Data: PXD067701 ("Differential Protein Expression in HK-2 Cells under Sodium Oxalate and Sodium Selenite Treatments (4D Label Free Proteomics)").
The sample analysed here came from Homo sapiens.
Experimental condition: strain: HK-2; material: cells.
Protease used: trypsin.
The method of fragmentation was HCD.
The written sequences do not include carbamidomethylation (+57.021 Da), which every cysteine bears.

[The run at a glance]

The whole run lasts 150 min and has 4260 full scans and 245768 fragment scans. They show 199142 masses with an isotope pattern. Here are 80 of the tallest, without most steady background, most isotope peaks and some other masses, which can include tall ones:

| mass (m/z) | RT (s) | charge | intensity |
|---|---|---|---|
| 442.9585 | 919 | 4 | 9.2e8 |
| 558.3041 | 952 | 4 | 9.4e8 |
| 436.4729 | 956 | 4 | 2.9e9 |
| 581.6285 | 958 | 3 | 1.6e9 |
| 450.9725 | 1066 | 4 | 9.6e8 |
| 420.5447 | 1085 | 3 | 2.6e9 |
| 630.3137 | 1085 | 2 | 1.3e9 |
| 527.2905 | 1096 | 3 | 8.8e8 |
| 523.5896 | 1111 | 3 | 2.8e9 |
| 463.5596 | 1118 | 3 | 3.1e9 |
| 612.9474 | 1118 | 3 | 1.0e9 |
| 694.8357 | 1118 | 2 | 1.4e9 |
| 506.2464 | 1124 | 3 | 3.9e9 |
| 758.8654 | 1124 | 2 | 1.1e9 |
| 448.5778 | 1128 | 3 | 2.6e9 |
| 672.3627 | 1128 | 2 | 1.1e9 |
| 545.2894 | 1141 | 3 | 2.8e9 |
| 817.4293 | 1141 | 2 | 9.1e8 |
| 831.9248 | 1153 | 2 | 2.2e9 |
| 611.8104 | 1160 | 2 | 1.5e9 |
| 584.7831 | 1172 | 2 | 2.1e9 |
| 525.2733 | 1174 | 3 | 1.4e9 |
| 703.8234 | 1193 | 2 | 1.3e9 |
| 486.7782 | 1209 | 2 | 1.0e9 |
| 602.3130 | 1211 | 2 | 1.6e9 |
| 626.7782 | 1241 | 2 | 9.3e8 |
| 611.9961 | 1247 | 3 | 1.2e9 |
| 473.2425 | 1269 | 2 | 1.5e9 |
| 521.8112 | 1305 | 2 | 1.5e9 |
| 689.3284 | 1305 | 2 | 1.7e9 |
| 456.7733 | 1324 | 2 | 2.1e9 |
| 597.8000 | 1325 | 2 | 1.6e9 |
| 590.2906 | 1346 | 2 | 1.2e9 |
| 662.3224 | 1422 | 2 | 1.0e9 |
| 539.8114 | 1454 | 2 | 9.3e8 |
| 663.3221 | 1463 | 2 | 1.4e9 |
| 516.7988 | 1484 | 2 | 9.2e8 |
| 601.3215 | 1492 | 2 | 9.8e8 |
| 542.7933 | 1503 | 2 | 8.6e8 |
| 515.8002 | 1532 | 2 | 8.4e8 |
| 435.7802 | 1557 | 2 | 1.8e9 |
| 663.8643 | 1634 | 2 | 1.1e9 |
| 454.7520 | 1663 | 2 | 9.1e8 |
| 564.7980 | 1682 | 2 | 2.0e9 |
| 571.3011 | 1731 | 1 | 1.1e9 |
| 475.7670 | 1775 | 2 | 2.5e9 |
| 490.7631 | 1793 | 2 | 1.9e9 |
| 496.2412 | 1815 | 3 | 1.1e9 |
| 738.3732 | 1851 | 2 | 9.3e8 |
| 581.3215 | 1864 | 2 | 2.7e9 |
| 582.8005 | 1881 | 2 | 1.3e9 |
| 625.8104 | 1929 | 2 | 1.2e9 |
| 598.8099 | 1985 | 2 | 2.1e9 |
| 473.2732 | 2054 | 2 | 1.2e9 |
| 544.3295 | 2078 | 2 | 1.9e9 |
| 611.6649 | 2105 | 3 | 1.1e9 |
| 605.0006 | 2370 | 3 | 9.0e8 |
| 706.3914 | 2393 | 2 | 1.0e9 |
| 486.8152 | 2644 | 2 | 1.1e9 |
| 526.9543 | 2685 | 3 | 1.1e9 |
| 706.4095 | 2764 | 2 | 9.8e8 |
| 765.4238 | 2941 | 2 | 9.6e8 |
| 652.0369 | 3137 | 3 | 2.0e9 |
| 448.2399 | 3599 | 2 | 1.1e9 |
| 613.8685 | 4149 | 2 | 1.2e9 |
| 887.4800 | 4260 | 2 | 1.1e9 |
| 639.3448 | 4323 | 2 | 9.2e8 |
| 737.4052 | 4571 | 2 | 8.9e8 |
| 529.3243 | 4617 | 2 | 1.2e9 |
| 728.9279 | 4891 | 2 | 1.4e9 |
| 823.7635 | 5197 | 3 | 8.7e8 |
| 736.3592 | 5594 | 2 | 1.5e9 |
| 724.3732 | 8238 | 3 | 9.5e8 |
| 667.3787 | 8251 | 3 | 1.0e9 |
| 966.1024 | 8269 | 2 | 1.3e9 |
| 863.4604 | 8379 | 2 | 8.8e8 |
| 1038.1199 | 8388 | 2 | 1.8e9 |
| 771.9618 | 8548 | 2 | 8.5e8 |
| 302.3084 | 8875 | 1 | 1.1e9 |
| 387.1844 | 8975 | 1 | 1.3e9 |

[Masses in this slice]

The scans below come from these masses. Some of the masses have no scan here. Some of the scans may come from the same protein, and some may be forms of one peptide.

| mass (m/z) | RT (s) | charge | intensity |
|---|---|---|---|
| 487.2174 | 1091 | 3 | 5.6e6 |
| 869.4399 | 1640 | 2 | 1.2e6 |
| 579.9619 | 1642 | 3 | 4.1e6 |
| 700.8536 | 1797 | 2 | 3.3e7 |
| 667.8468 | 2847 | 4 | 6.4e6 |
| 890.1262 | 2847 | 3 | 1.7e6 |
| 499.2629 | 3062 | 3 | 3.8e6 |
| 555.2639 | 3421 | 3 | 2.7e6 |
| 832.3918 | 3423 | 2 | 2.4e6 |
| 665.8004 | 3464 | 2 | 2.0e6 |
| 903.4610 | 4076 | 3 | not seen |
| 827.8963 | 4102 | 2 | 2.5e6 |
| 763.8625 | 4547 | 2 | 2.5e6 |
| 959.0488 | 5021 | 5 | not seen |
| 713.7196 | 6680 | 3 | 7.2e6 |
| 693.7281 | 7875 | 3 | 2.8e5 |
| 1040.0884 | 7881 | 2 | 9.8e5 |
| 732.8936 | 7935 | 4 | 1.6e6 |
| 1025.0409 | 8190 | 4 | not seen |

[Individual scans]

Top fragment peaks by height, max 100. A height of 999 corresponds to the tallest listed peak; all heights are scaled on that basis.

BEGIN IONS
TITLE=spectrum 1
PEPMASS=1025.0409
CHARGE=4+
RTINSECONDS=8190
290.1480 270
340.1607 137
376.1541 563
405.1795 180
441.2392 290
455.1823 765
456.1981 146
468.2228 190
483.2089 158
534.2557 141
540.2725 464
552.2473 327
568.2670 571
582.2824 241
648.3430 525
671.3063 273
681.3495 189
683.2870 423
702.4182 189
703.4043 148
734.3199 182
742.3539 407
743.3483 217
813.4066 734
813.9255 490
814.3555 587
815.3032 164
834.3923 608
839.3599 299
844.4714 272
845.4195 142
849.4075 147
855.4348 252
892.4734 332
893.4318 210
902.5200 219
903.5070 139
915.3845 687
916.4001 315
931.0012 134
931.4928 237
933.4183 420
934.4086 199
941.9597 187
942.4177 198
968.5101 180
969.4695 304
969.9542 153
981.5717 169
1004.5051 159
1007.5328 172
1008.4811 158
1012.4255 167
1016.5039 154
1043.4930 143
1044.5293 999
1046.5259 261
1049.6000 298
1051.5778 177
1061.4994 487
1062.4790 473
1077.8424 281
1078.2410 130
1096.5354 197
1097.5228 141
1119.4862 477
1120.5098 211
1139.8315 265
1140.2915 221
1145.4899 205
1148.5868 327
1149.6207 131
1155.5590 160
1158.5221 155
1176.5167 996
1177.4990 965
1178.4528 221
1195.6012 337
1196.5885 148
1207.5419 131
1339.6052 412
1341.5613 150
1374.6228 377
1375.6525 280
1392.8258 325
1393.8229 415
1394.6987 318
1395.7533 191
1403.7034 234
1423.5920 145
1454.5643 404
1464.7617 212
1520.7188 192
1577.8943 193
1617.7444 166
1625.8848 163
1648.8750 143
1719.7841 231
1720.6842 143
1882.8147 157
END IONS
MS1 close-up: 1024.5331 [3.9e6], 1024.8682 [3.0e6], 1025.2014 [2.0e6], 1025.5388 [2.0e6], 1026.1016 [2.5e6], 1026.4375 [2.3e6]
Match: [Gln->pyro-Glu]-QIDDILSVASVRPAVLQVECHPYLAQNELIAHCQAR
Probability: 0.60
Interpreted peaks: 534.2557: y4; 671.3063: y5; 742.3539: y6; 855.4348: y7; 968.5101: y8; 892.4734: y15++; 455.1823: b4; 568.2670: b5; 681.3495: b6; 540.2725: y9-H2O++; 1096.5354: y18-H2O++; 1007.5328: b10-H2O; 1008.4811: b10-NH3; 1148.5868: b21-H2O++

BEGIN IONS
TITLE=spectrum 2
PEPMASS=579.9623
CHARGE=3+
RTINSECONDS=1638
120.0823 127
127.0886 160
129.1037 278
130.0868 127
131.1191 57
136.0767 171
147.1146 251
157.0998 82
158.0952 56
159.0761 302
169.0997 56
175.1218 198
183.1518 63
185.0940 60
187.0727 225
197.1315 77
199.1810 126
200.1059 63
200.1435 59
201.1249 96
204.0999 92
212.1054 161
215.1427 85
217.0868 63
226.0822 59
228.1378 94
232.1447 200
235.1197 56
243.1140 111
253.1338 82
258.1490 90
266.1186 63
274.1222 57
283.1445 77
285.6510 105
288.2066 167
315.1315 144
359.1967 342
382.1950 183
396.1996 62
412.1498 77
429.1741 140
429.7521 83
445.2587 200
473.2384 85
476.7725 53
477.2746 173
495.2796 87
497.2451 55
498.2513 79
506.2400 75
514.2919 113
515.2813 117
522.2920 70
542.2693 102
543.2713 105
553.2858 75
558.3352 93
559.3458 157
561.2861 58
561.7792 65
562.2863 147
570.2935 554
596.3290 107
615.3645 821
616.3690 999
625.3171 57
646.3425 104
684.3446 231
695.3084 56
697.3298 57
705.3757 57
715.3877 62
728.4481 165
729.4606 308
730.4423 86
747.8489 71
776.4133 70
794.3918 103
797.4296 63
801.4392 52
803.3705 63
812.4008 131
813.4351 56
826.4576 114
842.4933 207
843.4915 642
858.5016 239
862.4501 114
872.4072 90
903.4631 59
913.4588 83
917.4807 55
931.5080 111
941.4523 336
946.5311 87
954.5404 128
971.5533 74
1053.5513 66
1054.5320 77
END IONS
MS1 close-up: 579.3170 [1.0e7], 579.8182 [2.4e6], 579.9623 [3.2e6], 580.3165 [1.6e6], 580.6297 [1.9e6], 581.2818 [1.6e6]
Match: LMHLTSEELNPNPDK
Probability: 0.99
Interpreted peaks: 147.1146: y1; 359.1967: y3; 473.2384: y4; 570.2935: y5; 285.6510: y5++; 684.3446: y6; 797.4296: y7; 542.2693: y14+++; 382.1950: b3; 495.2796: b4; 596.3290: b5; 812.4008: b7; 941.4523: b8; 1054.5320: b9; 129.1037: y1-H2O; 130.0868: y1-NH3; 477.2746: b4-H2O; 794.3918: b7-H2O; 913.4588: a8

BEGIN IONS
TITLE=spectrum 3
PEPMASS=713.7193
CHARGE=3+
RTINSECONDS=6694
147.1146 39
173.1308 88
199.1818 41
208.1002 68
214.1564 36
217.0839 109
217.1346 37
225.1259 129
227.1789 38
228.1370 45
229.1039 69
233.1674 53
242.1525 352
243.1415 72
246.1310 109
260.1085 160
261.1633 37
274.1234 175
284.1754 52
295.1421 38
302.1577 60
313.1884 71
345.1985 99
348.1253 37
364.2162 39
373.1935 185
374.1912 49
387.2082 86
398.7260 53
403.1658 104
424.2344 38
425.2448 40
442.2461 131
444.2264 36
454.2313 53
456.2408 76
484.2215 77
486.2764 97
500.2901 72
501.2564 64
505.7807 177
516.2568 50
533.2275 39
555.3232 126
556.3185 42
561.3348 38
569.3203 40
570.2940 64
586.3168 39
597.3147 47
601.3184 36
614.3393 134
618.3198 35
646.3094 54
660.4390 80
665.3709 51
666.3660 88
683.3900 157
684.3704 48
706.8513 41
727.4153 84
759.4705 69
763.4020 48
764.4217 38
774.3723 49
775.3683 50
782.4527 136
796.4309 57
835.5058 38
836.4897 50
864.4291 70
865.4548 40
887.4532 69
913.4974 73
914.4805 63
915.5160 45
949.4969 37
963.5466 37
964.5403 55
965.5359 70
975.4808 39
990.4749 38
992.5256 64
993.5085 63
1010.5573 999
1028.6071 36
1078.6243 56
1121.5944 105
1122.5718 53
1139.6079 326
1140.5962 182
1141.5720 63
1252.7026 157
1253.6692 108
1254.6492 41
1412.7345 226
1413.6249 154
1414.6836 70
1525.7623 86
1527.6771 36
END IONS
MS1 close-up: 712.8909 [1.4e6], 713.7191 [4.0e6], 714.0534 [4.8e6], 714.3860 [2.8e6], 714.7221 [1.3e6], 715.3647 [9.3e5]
Match: GTVSGVLLVTPNNIMFDPHK
Probability: 0.85
Interpreted peaks: 147.1146: y1; 284.1754: y2; 774.3723: y6; 887.4532: y7; 444.2264: y7++; 501.2564: y8++; 1412.7345: y12; 706.8513: y12++; 1525.7623: y13; 763.4020: y13++; 614.3393: b7; 1252.7026: b13

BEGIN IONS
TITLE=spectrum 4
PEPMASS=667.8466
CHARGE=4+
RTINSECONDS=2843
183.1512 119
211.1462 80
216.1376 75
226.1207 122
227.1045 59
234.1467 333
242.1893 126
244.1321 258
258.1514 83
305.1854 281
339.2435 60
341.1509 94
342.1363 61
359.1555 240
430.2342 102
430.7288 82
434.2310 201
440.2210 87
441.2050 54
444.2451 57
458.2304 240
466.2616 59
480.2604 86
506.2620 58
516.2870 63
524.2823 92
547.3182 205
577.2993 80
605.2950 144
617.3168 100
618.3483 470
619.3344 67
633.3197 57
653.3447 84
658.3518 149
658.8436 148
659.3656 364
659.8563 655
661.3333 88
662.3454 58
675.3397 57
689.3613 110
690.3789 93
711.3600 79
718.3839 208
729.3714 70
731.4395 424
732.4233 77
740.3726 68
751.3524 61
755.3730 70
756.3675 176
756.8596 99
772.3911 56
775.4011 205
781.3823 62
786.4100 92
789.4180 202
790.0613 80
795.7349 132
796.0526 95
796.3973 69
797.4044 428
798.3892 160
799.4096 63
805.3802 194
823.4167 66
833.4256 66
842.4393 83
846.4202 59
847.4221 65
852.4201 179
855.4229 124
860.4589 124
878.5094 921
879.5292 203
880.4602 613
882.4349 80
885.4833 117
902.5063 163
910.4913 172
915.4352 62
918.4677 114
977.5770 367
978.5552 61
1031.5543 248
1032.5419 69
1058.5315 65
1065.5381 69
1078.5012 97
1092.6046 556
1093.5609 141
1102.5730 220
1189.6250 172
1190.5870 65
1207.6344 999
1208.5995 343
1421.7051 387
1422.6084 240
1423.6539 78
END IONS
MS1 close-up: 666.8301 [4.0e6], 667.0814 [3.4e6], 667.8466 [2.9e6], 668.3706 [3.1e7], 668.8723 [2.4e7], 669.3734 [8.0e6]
Match: LGISNHTHVVVYDGEHLGSFYAPR
Probability: 0.90
Interpreted peaks: 653.3447: y5; 740.3726: y6; 797.4044: y7; 910.4913: y8; 524.2823: y9++; 617.3168: y11++; 756.3675: y13++; 855.4229: y15++; 795.7349: y21+++; 833.4256: y22+++; 852.4201: y23+++; 860.4589: b8; 430.7288: b8++; 480.2604: b9++; 718.3839: b13++; 846.4202: y15-H2O++; 605.2950: b6-NH3; 842.4393: b8-H2O; 1190.5870: b22-NH3++

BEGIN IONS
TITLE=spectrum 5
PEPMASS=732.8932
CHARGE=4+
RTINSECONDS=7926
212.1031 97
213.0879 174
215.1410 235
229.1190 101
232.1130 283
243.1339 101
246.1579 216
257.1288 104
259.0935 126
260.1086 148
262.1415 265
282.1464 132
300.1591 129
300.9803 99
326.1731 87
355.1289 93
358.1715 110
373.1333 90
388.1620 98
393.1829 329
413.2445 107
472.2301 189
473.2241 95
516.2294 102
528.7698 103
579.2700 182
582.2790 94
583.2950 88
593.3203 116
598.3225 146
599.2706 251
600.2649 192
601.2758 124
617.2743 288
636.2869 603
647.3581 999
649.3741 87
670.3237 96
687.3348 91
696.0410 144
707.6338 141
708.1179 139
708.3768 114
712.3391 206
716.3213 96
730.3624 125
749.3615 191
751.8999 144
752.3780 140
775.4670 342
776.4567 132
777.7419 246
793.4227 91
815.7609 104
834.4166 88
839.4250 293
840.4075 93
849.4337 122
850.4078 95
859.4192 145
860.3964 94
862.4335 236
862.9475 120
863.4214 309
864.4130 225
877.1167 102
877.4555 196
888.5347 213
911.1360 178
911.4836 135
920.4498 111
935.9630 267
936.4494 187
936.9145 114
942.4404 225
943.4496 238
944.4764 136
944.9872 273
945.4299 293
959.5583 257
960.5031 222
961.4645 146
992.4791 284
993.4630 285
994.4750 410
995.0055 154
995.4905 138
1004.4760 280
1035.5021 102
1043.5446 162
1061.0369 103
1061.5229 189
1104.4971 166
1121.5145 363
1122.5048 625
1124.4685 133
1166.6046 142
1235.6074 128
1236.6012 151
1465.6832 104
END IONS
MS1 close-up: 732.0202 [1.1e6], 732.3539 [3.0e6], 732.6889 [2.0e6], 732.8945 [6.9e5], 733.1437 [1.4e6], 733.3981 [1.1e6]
Match: TPTIANPILHFSCMDASLAIKPVFER
Probability: 0.90
Interpreted peaks: 647.3581: y5; 888.5347: y7; 959.5583: y8; 862.4335: y15++; 935.9630: y16++; 1004.4760: y17++; 1061.0369: y18++; 777.7419: y20+++; 815.7609: y21+++; 839.4250: y22+++; 877.1167: y23+++; 300.1591: b3; 413.2445: b4; 598.3225: b6; 995.4905: y17-H2O++; 282.1464: b3-H2O; 877.4555: y23+++ iso1
Likely interfering peptide: CVQQTIETIEENIGWMDK, charge 3, m/z 732.02; its peaks: 260.1086: b2; 262.1415: y2; 393.1829: y3; 516.2294: b4; 617.2743: b5; 636.2869: y5; 730.3624: b6

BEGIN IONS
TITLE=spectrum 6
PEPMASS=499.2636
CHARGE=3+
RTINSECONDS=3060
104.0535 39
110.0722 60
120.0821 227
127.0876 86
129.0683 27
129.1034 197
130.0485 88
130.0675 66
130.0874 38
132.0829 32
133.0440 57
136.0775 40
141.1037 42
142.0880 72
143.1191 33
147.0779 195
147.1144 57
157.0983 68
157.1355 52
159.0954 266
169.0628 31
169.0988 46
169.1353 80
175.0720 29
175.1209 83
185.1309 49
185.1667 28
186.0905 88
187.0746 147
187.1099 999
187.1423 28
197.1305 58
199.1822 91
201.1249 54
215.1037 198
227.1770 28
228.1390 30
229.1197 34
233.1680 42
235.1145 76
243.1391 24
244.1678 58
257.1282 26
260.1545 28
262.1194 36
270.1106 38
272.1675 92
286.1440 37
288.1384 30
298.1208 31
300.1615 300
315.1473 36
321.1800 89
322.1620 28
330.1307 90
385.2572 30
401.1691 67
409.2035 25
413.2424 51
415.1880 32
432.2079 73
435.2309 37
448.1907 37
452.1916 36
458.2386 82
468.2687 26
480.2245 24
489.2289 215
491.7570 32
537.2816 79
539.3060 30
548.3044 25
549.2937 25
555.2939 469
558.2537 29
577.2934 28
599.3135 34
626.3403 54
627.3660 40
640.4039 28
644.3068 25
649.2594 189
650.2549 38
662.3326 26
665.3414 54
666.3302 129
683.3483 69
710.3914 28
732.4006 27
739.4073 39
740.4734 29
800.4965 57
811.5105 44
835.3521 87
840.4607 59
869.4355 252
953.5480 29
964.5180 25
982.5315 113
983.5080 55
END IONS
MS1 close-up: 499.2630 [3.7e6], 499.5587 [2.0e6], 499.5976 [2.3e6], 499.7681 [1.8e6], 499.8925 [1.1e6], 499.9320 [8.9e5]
Match: DVDALLWQPHSSK
Probability: 0.99
Interpreted peaks: 147.1144: y1; 321.1800: y3; 458.2386: y4; 555.2939: y5; 683.3483: y6; 869.4355: y7; 982.5315: y8; 491.7570: y8++; 548.3044: y9++; 215.1037: b2; 330.1307: b3; 401.1691: b4; 129.1034: y1-H2O; 130.0874: y1-NH3; 537.2816: y5-H2O; 665.3414: y6-H2O; 666.3302: y6-NH3; 964.5180: y8-H2O; 539.3060: y9-H2O++; 187.1099: a2; 286.1440: int(VDA); 413.2424: int(DALL); 110.0722: imm H; 159.0954: imm W

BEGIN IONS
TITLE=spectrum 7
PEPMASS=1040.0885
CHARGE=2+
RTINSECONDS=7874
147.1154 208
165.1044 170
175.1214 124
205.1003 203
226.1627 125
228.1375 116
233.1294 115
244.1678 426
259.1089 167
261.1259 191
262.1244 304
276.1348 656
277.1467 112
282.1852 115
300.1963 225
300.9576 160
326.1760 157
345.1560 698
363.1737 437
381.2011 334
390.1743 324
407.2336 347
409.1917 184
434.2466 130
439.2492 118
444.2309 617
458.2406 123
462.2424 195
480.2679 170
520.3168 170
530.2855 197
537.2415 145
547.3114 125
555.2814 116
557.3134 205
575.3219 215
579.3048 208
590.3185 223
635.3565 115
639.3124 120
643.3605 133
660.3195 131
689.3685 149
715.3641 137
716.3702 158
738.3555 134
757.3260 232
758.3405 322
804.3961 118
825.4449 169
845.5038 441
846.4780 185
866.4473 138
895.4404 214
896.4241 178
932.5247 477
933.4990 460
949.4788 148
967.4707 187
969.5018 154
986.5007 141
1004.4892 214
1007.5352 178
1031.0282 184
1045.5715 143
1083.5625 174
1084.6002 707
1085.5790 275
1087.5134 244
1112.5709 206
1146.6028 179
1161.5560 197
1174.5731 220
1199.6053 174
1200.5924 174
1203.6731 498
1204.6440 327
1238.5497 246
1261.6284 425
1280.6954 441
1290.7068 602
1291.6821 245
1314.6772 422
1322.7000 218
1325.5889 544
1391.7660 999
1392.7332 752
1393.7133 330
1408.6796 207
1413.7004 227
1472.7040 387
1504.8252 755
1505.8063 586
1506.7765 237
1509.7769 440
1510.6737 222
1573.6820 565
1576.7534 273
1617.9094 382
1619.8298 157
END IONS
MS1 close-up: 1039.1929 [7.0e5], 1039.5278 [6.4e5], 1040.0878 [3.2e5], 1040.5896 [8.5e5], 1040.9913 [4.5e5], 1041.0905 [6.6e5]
Match: FQSVIITSGTLSPLDIYPK
Probability: 0.99
Interpreted peaks: 147.1154: y1; 244.1678: y2; 407.2336: y3; 520.3168: y4; 635.3565: y5; 932.5247: y8; 1203.6731: y11; 1290.7068: y12; 1391.7660: y13; 1504.8252: y14; 1617.9094: y15; 276.1348: b2; 363.1737: b3; 462.2424: b4; 575.3219: b5; 933.4990: b9; 259.1089: b2-NH3; 345.1560: b3-H2O; 444.2309: b4-H2O; 557.3134: b5-H2O; 1314.6772: b13-NH3; 434.2466: a4; 282.1852: int(SVI-H2O); 300.1963: int(SVI); 326.1760: int(PLD)

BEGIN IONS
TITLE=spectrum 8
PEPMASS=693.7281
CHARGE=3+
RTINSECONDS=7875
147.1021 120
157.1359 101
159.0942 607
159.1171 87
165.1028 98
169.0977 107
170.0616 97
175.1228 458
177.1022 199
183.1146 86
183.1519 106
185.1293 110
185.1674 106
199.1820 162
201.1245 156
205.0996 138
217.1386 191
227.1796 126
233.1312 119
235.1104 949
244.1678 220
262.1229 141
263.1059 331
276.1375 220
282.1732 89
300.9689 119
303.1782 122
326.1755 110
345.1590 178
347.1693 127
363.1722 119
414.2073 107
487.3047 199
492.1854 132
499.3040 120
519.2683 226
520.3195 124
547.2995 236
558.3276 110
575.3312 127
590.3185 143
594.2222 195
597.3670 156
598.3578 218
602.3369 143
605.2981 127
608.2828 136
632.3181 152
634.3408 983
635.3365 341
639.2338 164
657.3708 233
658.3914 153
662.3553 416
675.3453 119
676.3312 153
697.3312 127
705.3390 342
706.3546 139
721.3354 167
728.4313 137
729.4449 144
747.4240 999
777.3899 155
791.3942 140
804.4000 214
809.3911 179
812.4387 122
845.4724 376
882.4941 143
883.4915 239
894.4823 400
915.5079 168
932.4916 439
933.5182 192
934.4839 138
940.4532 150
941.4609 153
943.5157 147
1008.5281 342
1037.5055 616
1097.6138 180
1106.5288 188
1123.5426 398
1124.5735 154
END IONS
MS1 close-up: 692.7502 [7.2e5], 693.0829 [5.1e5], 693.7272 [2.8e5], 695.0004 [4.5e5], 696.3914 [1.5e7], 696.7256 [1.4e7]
The same neutral mass as scan 7, in a different charge state and at about the same time. Recurring here: that scan's b2, b3, b5, b9, y2 and y4.
Match: FQSVIITSGTLSPLDIYPK
Probability: 0.90
Interpreted peaks: 244.1678: y2; 520.3195: y4; 635.3365: y5; 845.4724: y7; 932.4916: y8; 602.3369: y11++; 276.1375: b2; 363.1722: b3; 575.3312: b5; 933.5182: b9; 345.1590: b3-H2O; 915.5079: b9-H2O

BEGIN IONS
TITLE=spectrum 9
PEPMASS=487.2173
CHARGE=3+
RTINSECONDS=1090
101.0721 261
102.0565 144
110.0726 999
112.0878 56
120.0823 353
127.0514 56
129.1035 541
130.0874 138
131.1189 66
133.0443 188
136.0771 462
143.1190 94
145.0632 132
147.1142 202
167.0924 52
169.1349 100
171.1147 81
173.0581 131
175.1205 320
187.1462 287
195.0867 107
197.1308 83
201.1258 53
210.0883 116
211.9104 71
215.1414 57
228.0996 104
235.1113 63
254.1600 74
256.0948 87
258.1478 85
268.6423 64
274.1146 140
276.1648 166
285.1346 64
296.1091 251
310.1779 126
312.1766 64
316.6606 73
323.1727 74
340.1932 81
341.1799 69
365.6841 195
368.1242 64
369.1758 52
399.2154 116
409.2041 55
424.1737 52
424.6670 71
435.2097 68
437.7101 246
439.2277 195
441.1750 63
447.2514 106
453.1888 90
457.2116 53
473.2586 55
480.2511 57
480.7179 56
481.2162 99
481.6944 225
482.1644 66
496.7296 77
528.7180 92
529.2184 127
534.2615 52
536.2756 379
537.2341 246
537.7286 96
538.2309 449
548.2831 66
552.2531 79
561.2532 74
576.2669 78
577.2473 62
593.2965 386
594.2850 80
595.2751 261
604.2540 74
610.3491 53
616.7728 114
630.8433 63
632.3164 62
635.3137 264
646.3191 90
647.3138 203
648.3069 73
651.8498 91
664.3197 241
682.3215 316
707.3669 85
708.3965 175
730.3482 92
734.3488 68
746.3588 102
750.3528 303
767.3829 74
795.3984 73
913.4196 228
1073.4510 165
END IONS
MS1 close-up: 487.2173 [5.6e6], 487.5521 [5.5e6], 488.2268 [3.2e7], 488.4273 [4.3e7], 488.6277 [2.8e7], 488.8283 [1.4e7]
Match: DGTICYDSTHYK
Probability: 0.99
Interpreted peaks: 147.1142: y1; 310.1779: y2; 548.2831: y4; 635.3137: y5; 750.3528: y6; 913.4196: y7; 457.2116: y7++; 1073.4510: y8; 537.2341: y8++; 173.0581: b2; 129.1035: y1-H2O; 130.0874: y1-NH3; 528.7180: y8-NH3++; 256.0948: b3-H2O; 369.1758: b4-H2O; 529.2184: b5-H2O; 145.0632: a2; 481.2162: precursor-H2O+++; 441.1750: int(DSTH); 110.0726: imm H; 133.0443: imm C(cam); 136.0771: imm Y

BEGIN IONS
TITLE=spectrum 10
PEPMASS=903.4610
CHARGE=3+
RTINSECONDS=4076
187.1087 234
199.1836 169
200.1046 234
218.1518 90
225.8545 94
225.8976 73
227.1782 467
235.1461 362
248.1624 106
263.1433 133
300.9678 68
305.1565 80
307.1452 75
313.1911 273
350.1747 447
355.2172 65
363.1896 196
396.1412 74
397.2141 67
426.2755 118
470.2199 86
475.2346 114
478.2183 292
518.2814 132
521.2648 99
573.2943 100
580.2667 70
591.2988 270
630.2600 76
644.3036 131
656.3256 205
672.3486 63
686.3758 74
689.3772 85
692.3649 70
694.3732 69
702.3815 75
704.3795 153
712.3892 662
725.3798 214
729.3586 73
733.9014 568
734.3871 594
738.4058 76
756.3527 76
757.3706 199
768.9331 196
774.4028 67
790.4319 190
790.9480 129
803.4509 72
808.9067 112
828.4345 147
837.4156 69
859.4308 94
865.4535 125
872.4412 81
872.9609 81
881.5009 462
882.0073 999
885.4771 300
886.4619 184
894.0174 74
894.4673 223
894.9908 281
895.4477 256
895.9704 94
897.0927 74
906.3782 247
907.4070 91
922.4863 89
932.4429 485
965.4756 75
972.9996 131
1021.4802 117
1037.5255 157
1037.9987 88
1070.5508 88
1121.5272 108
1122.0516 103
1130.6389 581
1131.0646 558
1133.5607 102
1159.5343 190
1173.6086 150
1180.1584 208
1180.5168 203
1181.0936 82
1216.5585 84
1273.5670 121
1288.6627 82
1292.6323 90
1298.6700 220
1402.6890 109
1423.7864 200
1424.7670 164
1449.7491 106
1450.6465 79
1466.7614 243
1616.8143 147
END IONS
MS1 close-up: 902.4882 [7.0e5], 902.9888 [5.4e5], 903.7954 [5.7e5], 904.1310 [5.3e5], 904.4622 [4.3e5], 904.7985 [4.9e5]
Match: SVYVGEETNITLNDLKPAMDYHAK
Probability: 0.99
Interpreted peaks: 218.1518: y2; 355.2172: y3; 518.2814: y4; 932.4429: y8; 1173.6086: y10; 1402.6890: y12; 1616.8143: y14; 808.9067: y14++; 865.4535: y15++; 922.4863: y16++; 1037.5255: y18++; 187.1087: b2; 350.1747: b3; 972.9996: b18++; 1121.5272: y20-H2O++; 1122.0516: y20-NH3++; 1288.6627: b12-H2O

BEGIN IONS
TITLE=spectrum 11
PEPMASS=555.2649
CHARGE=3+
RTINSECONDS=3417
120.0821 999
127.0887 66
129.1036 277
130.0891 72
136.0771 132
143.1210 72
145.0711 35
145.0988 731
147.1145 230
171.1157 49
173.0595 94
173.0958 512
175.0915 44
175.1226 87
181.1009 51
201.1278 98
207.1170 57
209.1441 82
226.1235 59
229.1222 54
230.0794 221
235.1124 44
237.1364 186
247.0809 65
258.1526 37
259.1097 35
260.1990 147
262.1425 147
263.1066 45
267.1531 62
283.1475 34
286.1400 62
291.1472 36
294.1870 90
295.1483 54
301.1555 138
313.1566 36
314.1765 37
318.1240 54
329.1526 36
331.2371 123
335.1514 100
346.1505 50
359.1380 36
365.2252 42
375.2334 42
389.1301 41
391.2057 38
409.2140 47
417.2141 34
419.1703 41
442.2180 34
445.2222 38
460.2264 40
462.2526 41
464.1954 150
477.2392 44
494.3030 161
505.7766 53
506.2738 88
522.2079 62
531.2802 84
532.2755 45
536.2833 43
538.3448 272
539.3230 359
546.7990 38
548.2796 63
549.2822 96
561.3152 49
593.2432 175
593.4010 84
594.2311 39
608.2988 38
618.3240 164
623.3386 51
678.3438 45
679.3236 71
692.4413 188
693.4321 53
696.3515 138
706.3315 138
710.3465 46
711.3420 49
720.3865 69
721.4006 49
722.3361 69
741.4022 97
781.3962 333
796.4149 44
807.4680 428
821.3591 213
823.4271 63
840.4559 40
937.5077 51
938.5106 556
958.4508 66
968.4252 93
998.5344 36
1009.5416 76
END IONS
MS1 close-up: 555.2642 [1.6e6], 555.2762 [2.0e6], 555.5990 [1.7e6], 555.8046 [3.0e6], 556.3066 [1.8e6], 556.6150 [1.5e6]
Match: HVPGASFFDIEECR
Probability: 0.99
Interpreted peaks: 175.1226: y1; 335.1514: y2; 464.1954: y3; 593.2432: y4; 706.3315: y5; 821.3591: y6; 968.4252: y7; 237.1364: b2; 391.2057: b4; 462.2526: b5; 549.2822: b6; 696.3515: b7; 958.4508: b9; 318.1240: y2-NH3; 531.2802: b6-H2O; 678.3438: b7-H2O; 209.1441: a2; 460.2264: int(PGASF); 120.0821: imm F

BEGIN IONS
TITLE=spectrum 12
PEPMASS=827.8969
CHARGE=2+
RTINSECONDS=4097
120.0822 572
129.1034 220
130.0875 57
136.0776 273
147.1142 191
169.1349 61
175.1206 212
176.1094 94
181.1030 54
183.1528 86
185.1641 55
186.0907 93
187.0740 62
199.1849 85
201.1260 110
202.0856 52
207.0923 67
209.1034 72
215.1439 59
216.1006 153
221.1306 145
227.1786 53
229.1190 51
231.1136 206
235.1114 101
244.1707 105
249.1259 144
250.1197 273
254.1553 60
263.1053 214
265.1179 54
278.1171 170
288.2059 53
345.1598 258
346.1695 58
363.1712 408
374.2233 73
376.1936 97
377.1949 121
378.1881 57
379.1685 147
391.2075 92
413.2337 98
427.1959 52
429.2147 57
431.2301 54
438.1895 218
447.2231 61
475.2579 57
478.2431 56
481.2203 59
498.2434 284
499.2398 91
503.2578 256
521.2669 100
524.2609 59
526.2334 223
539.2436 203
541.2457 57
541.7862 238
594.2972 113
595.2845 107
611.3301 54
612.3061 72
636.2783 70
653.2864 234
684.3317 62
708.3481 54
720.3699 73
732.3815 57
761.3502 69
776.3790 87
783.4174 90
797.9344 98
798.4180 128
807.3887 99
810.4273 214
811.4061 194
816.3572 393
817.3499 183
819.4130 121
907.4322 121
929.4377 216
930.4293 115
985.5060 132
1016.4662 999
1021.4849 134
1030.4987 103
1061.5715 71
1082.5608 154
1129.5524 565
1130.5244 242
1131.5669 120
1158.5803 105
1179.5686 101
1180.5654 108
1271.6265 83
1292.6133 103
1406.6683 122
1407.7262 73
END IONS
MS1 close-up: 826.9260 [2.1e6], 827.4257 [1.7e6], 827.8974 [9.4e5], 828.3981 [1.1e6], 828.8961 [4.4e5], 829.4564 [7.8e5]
Match: FTNYISLYNTCMK
Probability: 0.99
Interpreted peaks: 147.1142: y1; 438.1895: y3; 539.2436: y4; 653.2864: y5; 816.3572: y6; 929.4377: y7; 1016.4662: y8; 1129.5524: y9; 1292.6133: y10; 1406.6683: y11; 249.1259: b2; 363.1712: b3; 526.2334: b4; 129.1034: y1-H2O; 130.0875: y1-NH3; 231.1136: b2-H2O; 345.1598: b3-H2O; 708.3481: b6-H2O; 221.1306: a2; 498.2434: a4; 379.1685: int(TNY); 120.0822: imm F; 136.0776: imm Y

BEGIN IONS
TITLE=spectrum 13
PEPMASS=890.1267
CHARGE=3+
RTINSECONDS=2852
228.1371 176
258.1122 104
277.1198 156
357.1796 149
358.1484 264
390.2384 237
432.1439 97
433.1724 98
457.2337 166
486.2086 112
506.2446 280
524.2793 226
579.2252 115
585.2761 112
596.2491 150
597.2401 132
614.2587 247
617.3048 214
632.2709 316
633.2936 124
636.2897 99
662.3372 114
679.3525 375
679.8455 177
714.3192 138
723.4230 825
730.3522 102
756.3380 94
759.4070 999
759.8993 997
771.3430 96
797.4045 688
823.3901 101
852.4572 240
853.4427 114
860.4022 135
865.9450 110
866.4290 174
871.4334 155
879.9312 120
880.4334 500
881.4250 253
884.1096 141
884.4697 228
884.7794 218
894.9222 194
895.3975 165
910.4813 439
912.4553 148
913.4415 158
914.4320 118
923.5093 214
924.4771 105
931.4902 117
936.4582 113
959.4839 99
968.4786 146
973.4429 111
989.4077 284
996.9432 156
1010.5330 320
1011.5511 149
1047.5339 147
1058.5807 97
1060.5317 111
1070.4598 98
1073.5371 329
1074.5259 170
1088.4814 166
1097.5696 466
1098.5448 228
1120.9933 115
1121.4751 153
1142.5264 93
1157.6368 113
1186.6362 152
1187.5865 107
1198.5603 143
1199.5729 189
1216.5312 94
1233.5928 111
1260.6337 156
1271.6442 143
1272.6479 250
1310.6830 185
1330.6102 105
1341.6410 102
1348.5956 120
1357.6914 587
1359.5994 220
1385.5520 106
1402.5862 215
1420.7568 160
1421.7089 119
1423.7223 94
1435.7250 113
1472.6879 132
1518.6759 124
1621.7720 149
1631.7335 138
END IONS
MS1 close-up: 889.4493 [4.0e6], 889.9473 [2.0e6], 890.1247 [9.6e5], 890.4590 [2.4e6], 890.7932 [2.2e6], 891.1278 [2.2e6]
Same neutral mass as scan 4, at another charge and at about the same time. The peaks in common include scan 4's y7, y8, y9++ and y11++.
Match: LGISNHTHVVVYDGEHLGSFYAPR
Probability: 0.90
Interpreted peaks: 797.4045: y7; 910.4813: y8; 1047.5339: y9; 524.2793: y9++; 1233.5928: y11; 617.3048: y11++; 756.3380: y13++; 1058.5807: b10; 1157.6368: b11; 1435.7250: b13; 1621.7720: b15; 879.9312: b16++; 936.4582: b17++; 1330.6102: y12-H2O; 871.4334: b16-NH3++; 1073.5371: b20-NH3++; 884.1096: precursor-H2O+++

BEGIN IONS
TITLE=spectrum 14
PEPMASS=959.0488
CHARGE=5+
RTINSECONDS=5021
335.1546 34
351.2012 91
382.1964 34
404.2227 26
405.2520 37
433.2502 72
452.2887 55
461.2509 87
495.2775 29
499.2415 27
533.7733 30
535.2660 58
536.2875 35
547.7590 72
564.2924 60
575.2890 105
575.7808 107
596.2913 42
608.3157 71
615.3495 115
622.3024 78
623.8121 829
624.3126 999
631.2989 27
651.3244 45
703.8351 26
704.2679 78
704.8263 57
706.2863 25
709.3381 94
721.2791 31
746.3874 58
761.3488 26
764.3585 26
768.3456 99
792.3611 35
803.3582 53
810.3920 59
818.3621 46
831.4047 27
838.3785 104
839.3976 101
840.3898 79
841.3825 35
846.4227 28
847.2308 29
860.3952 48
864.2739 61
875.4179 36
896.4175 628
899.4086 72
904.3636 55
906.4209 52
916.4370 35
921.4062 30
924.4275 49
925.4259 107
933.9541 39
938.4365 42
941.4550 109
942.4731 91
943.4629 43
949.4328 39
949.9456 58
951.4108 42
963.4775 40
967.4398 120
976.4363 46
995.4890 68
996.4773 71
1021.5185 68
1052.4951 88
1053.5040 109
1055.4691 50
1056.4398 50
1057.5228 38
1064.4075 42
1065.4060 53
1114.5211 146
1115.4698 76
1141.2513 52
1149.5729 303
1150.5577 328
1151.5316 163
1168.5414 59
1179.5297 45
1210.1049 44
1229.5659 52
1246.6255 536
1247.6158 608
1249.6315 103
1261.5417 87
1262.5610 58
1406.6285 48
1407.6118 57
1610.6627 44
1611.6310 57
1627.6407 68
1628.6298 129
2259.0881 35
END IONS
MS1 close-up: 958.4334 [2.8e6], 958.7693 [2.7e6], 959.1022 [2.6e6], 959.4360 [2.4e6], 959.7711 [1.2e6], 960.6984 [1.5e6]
Match: LMHLT[Dehydrated]SEELNPNP[Oxidation]DKEKPPCNAQELEECDIFFEESSSLCR
Probability: 0.10
Close rivals: LMHLT[Dehydrated]SEELNPNPDKEKP[Oxidation]PCNAQELEECDIFFEESSSLCR 0.10; LMHLT[Dehydrated]SEELNPNPDKEKPP[Oxidation]CNAQELEECDIFFEESSSLCR 0.10
The doubt is over which residue is modified.
Interpreted peaks for the leading candidate: 335.1546: y2; 535.2660: y4; 622.3024: y5; 709.3381: y6; 838.3785: y7; 1261.5417: y10; 382.1964: b3; 495.2775: b4; 1150.5577: b10; 575.7808: b10++; 1247.6158: b11; 624.3126: b11++; 924.4275: b24+++

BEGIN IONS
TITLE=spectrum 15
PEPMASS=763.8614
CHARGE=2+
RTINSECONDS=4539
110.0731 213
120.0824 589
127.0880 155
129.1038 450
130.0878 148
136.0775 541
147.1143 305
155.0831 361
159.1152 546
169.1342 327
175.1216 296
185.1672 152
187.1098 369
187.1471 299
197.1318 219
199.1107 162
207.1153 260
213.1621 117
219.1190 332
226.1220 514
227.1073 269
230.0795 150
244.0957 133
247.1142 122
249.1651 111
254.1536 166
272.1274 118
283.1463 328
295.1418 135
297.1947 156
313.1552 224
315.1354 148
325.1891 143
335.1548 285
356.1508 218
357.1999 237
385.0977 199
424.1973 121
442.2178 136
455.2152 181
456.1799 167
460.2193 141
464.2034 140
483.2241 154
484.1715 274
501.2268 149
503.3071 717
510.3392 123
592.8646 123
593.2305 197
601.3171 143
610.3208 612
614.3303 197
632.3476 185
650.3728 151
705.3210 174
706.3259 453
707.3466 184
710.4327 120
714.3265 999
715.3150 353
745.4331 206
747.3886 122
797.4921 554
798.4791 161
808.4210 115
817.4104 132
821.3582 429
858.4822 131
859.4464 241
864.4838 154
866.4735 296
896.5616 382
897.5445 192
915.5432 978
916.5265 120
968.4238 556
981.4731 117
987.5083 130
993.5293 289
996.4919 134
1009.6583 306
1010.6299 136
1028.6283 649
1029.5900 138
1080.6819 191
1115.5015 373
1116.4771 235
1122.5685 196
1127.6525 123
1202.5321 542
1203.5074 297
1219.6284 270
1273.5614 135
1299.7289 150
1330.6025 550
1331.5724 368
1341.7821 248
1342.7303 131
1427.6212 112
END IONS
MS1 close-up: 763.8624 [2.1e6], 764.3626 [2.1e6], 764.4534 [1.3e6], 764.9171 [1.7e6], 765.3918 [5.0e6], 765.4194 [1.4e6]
Against scan 11, the neutral mass is about 137.06 Da lighter. Recurring here: scan 11's y1, y2, y3, y5, y6 and y7. Moved by the same mass: scan 11's b5 to 325.1891 (b4 here).
Match: VPGASFFDIEECR
Probability: 0.99
Interpreted peaks: 175.1216: y1; 335.1548: y2; 464.2034: y3; 706.3259: y5; 821.3582: y6; 968.4238: y7; 1115.5015: y8; 1202.5321: y9; 1273.5614: y10; 1330.6025: y11; 714.3265: y12++; 197.1318: b2; 254.1536: b3; 325.1891: b4; 705.3210: y12-H2O++; 169.1342: a2; 297.1947: a4; 226.1220: int(PGA); 313.1552: int(PGAS); 120.0824: imm F

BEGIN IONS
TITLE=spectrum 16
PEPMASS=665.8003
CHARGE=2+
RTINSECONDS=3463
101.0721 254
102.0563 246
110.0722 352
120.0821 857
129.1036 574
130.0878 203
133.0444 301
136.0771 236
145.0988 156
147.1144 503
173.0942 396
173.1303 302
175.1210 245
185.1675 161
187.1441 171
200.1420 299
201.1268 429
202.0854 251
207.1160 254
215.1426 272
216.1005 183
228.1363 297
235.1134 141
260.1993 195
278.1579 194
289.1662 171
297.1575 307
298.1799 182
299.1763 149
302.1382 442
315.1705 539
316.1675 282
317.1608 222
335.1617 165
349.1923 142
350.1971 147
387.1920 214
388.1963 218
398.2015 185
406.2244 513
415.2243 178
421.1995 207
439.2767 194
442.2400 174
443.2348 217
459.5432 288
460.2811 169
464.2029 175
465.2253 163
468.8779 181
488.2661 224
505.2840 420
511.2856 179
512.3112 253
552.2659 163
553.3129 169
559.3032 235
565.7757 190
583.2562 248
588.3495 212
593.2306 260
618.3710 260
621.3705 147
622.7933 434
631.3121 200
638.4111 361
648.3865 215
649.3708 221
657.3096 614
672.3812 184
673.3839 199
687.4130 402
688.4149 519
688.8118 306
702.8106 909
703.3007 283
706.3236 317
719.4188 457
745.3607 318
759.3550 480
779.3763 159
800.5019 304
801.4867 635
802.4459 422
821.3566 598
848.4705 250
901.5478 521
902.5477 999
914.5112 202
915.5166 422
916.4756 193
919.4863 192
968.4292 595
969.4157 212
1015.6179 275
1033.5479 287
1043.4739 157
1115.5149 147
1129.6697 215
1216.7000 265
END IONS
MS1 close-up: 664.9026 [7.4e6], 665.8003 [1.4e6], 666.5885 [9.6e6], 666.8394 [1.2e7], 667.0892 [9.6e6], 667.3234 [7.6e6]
Compared with scan 15, this peptide measures about 196.12 Da lighter. Shared peaks include that scan's y1, y3, y5, y6 and y7.
Match: GASFFDIEECR
Probability: 0.90
Interpreted peaks: 175.1210: y1; 464.2029: y3; 706.3236: y5; 821.3566: y6; 968.4292: y7; 216.1005: b3; 101.0721: a2; 102.0563: imm E; 120.0821: imm F; 133.0444: imm C(cam)

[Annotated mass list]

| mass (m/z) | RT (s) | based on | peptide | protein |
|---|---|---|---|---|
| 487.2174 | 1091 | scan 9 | DGTICYDSTHYK | AKR1A1 |
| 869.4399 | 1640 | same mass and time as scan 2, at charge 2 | LMHLTSEELNPNPDK | NUDCD1 |
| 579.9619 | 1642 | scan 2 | LMHLTSEELNPNPDK | NUDCD1 |
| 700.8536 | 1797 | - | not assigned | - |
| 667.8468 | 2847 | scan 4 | LGISNHTHVVVYDGEHLGSFYAPR | TST |
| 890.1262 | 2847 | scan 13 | LGISNHTHVVVYDGEHLGSFYAPR | TST |
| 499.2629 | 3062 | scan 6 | DVDALLWQPHSSK | NUDCD1 |
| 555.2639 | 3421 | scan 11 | HVPGASFFDIEECR | TST |
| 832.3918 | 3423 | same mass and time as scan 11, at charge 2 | HVPGASFFDIEECR | TST |
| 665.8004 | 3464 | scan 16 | GASFFDIEECR | TST |
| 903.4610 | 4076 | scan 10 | SVYVGEETNITLNDLKPAMDYHAK | FNDC3A |
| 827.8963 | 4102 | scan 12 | FTNYISLYNTCMK | KDELR1 |
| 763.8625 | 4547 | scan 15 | VPGASFFDIEECR | TST |
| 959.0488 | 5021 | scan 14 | LMHLT[Dehydrated]SEELNPNP[Oxidation]DKEKPPCNAQELEECDIFFEESSSLCR (only a guess) | NUDCD1, if the peptide is right |
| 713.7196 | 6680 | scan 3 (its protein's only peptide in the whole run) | GTVSGVLLVTPNNIMFDPHK | OXR1 (rests on one peptide) |
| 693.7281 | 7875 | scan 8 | FQSVIITSGTLSPLDIYPK | ERCC2 |
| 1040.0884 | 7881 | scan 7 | FQSVIITSGTLSPLDIYPK | ERCC2 |
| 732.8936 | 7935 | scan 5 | TPTIANPILHFSCMDASLAIKPVFER | ERCC2 |
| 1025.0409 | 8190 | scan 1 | [Gln->pyro-Glu]-QIDDILSVASVRPAVLQVECHPYLAQNELIAHCQAR (uncertain) | AKR1A1, if the peptide is right |

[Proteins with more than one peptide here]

- Scans 2 and 6: 2 peptides of NudC domain-containing protein 1 (NUDCD1, Q96RS6). These scans cover residues 383-397 and 460-472 of its 583 residues. Scan 14 may belong here too.
- Scans 4, 11, 13, 15 and 16: 4 peptides of Thiosulfate sulfurtransferase (TST, Q16762). These scans cover residues 52-65 and 88-111 of its 297 residues.
- Scans 5, 7 and 8: 2 peptides of General transcription and DNA repair factor IIH helicase subunit XPD (ERCC2, P18074). These scans cover residues 425-469 of its 760 residues.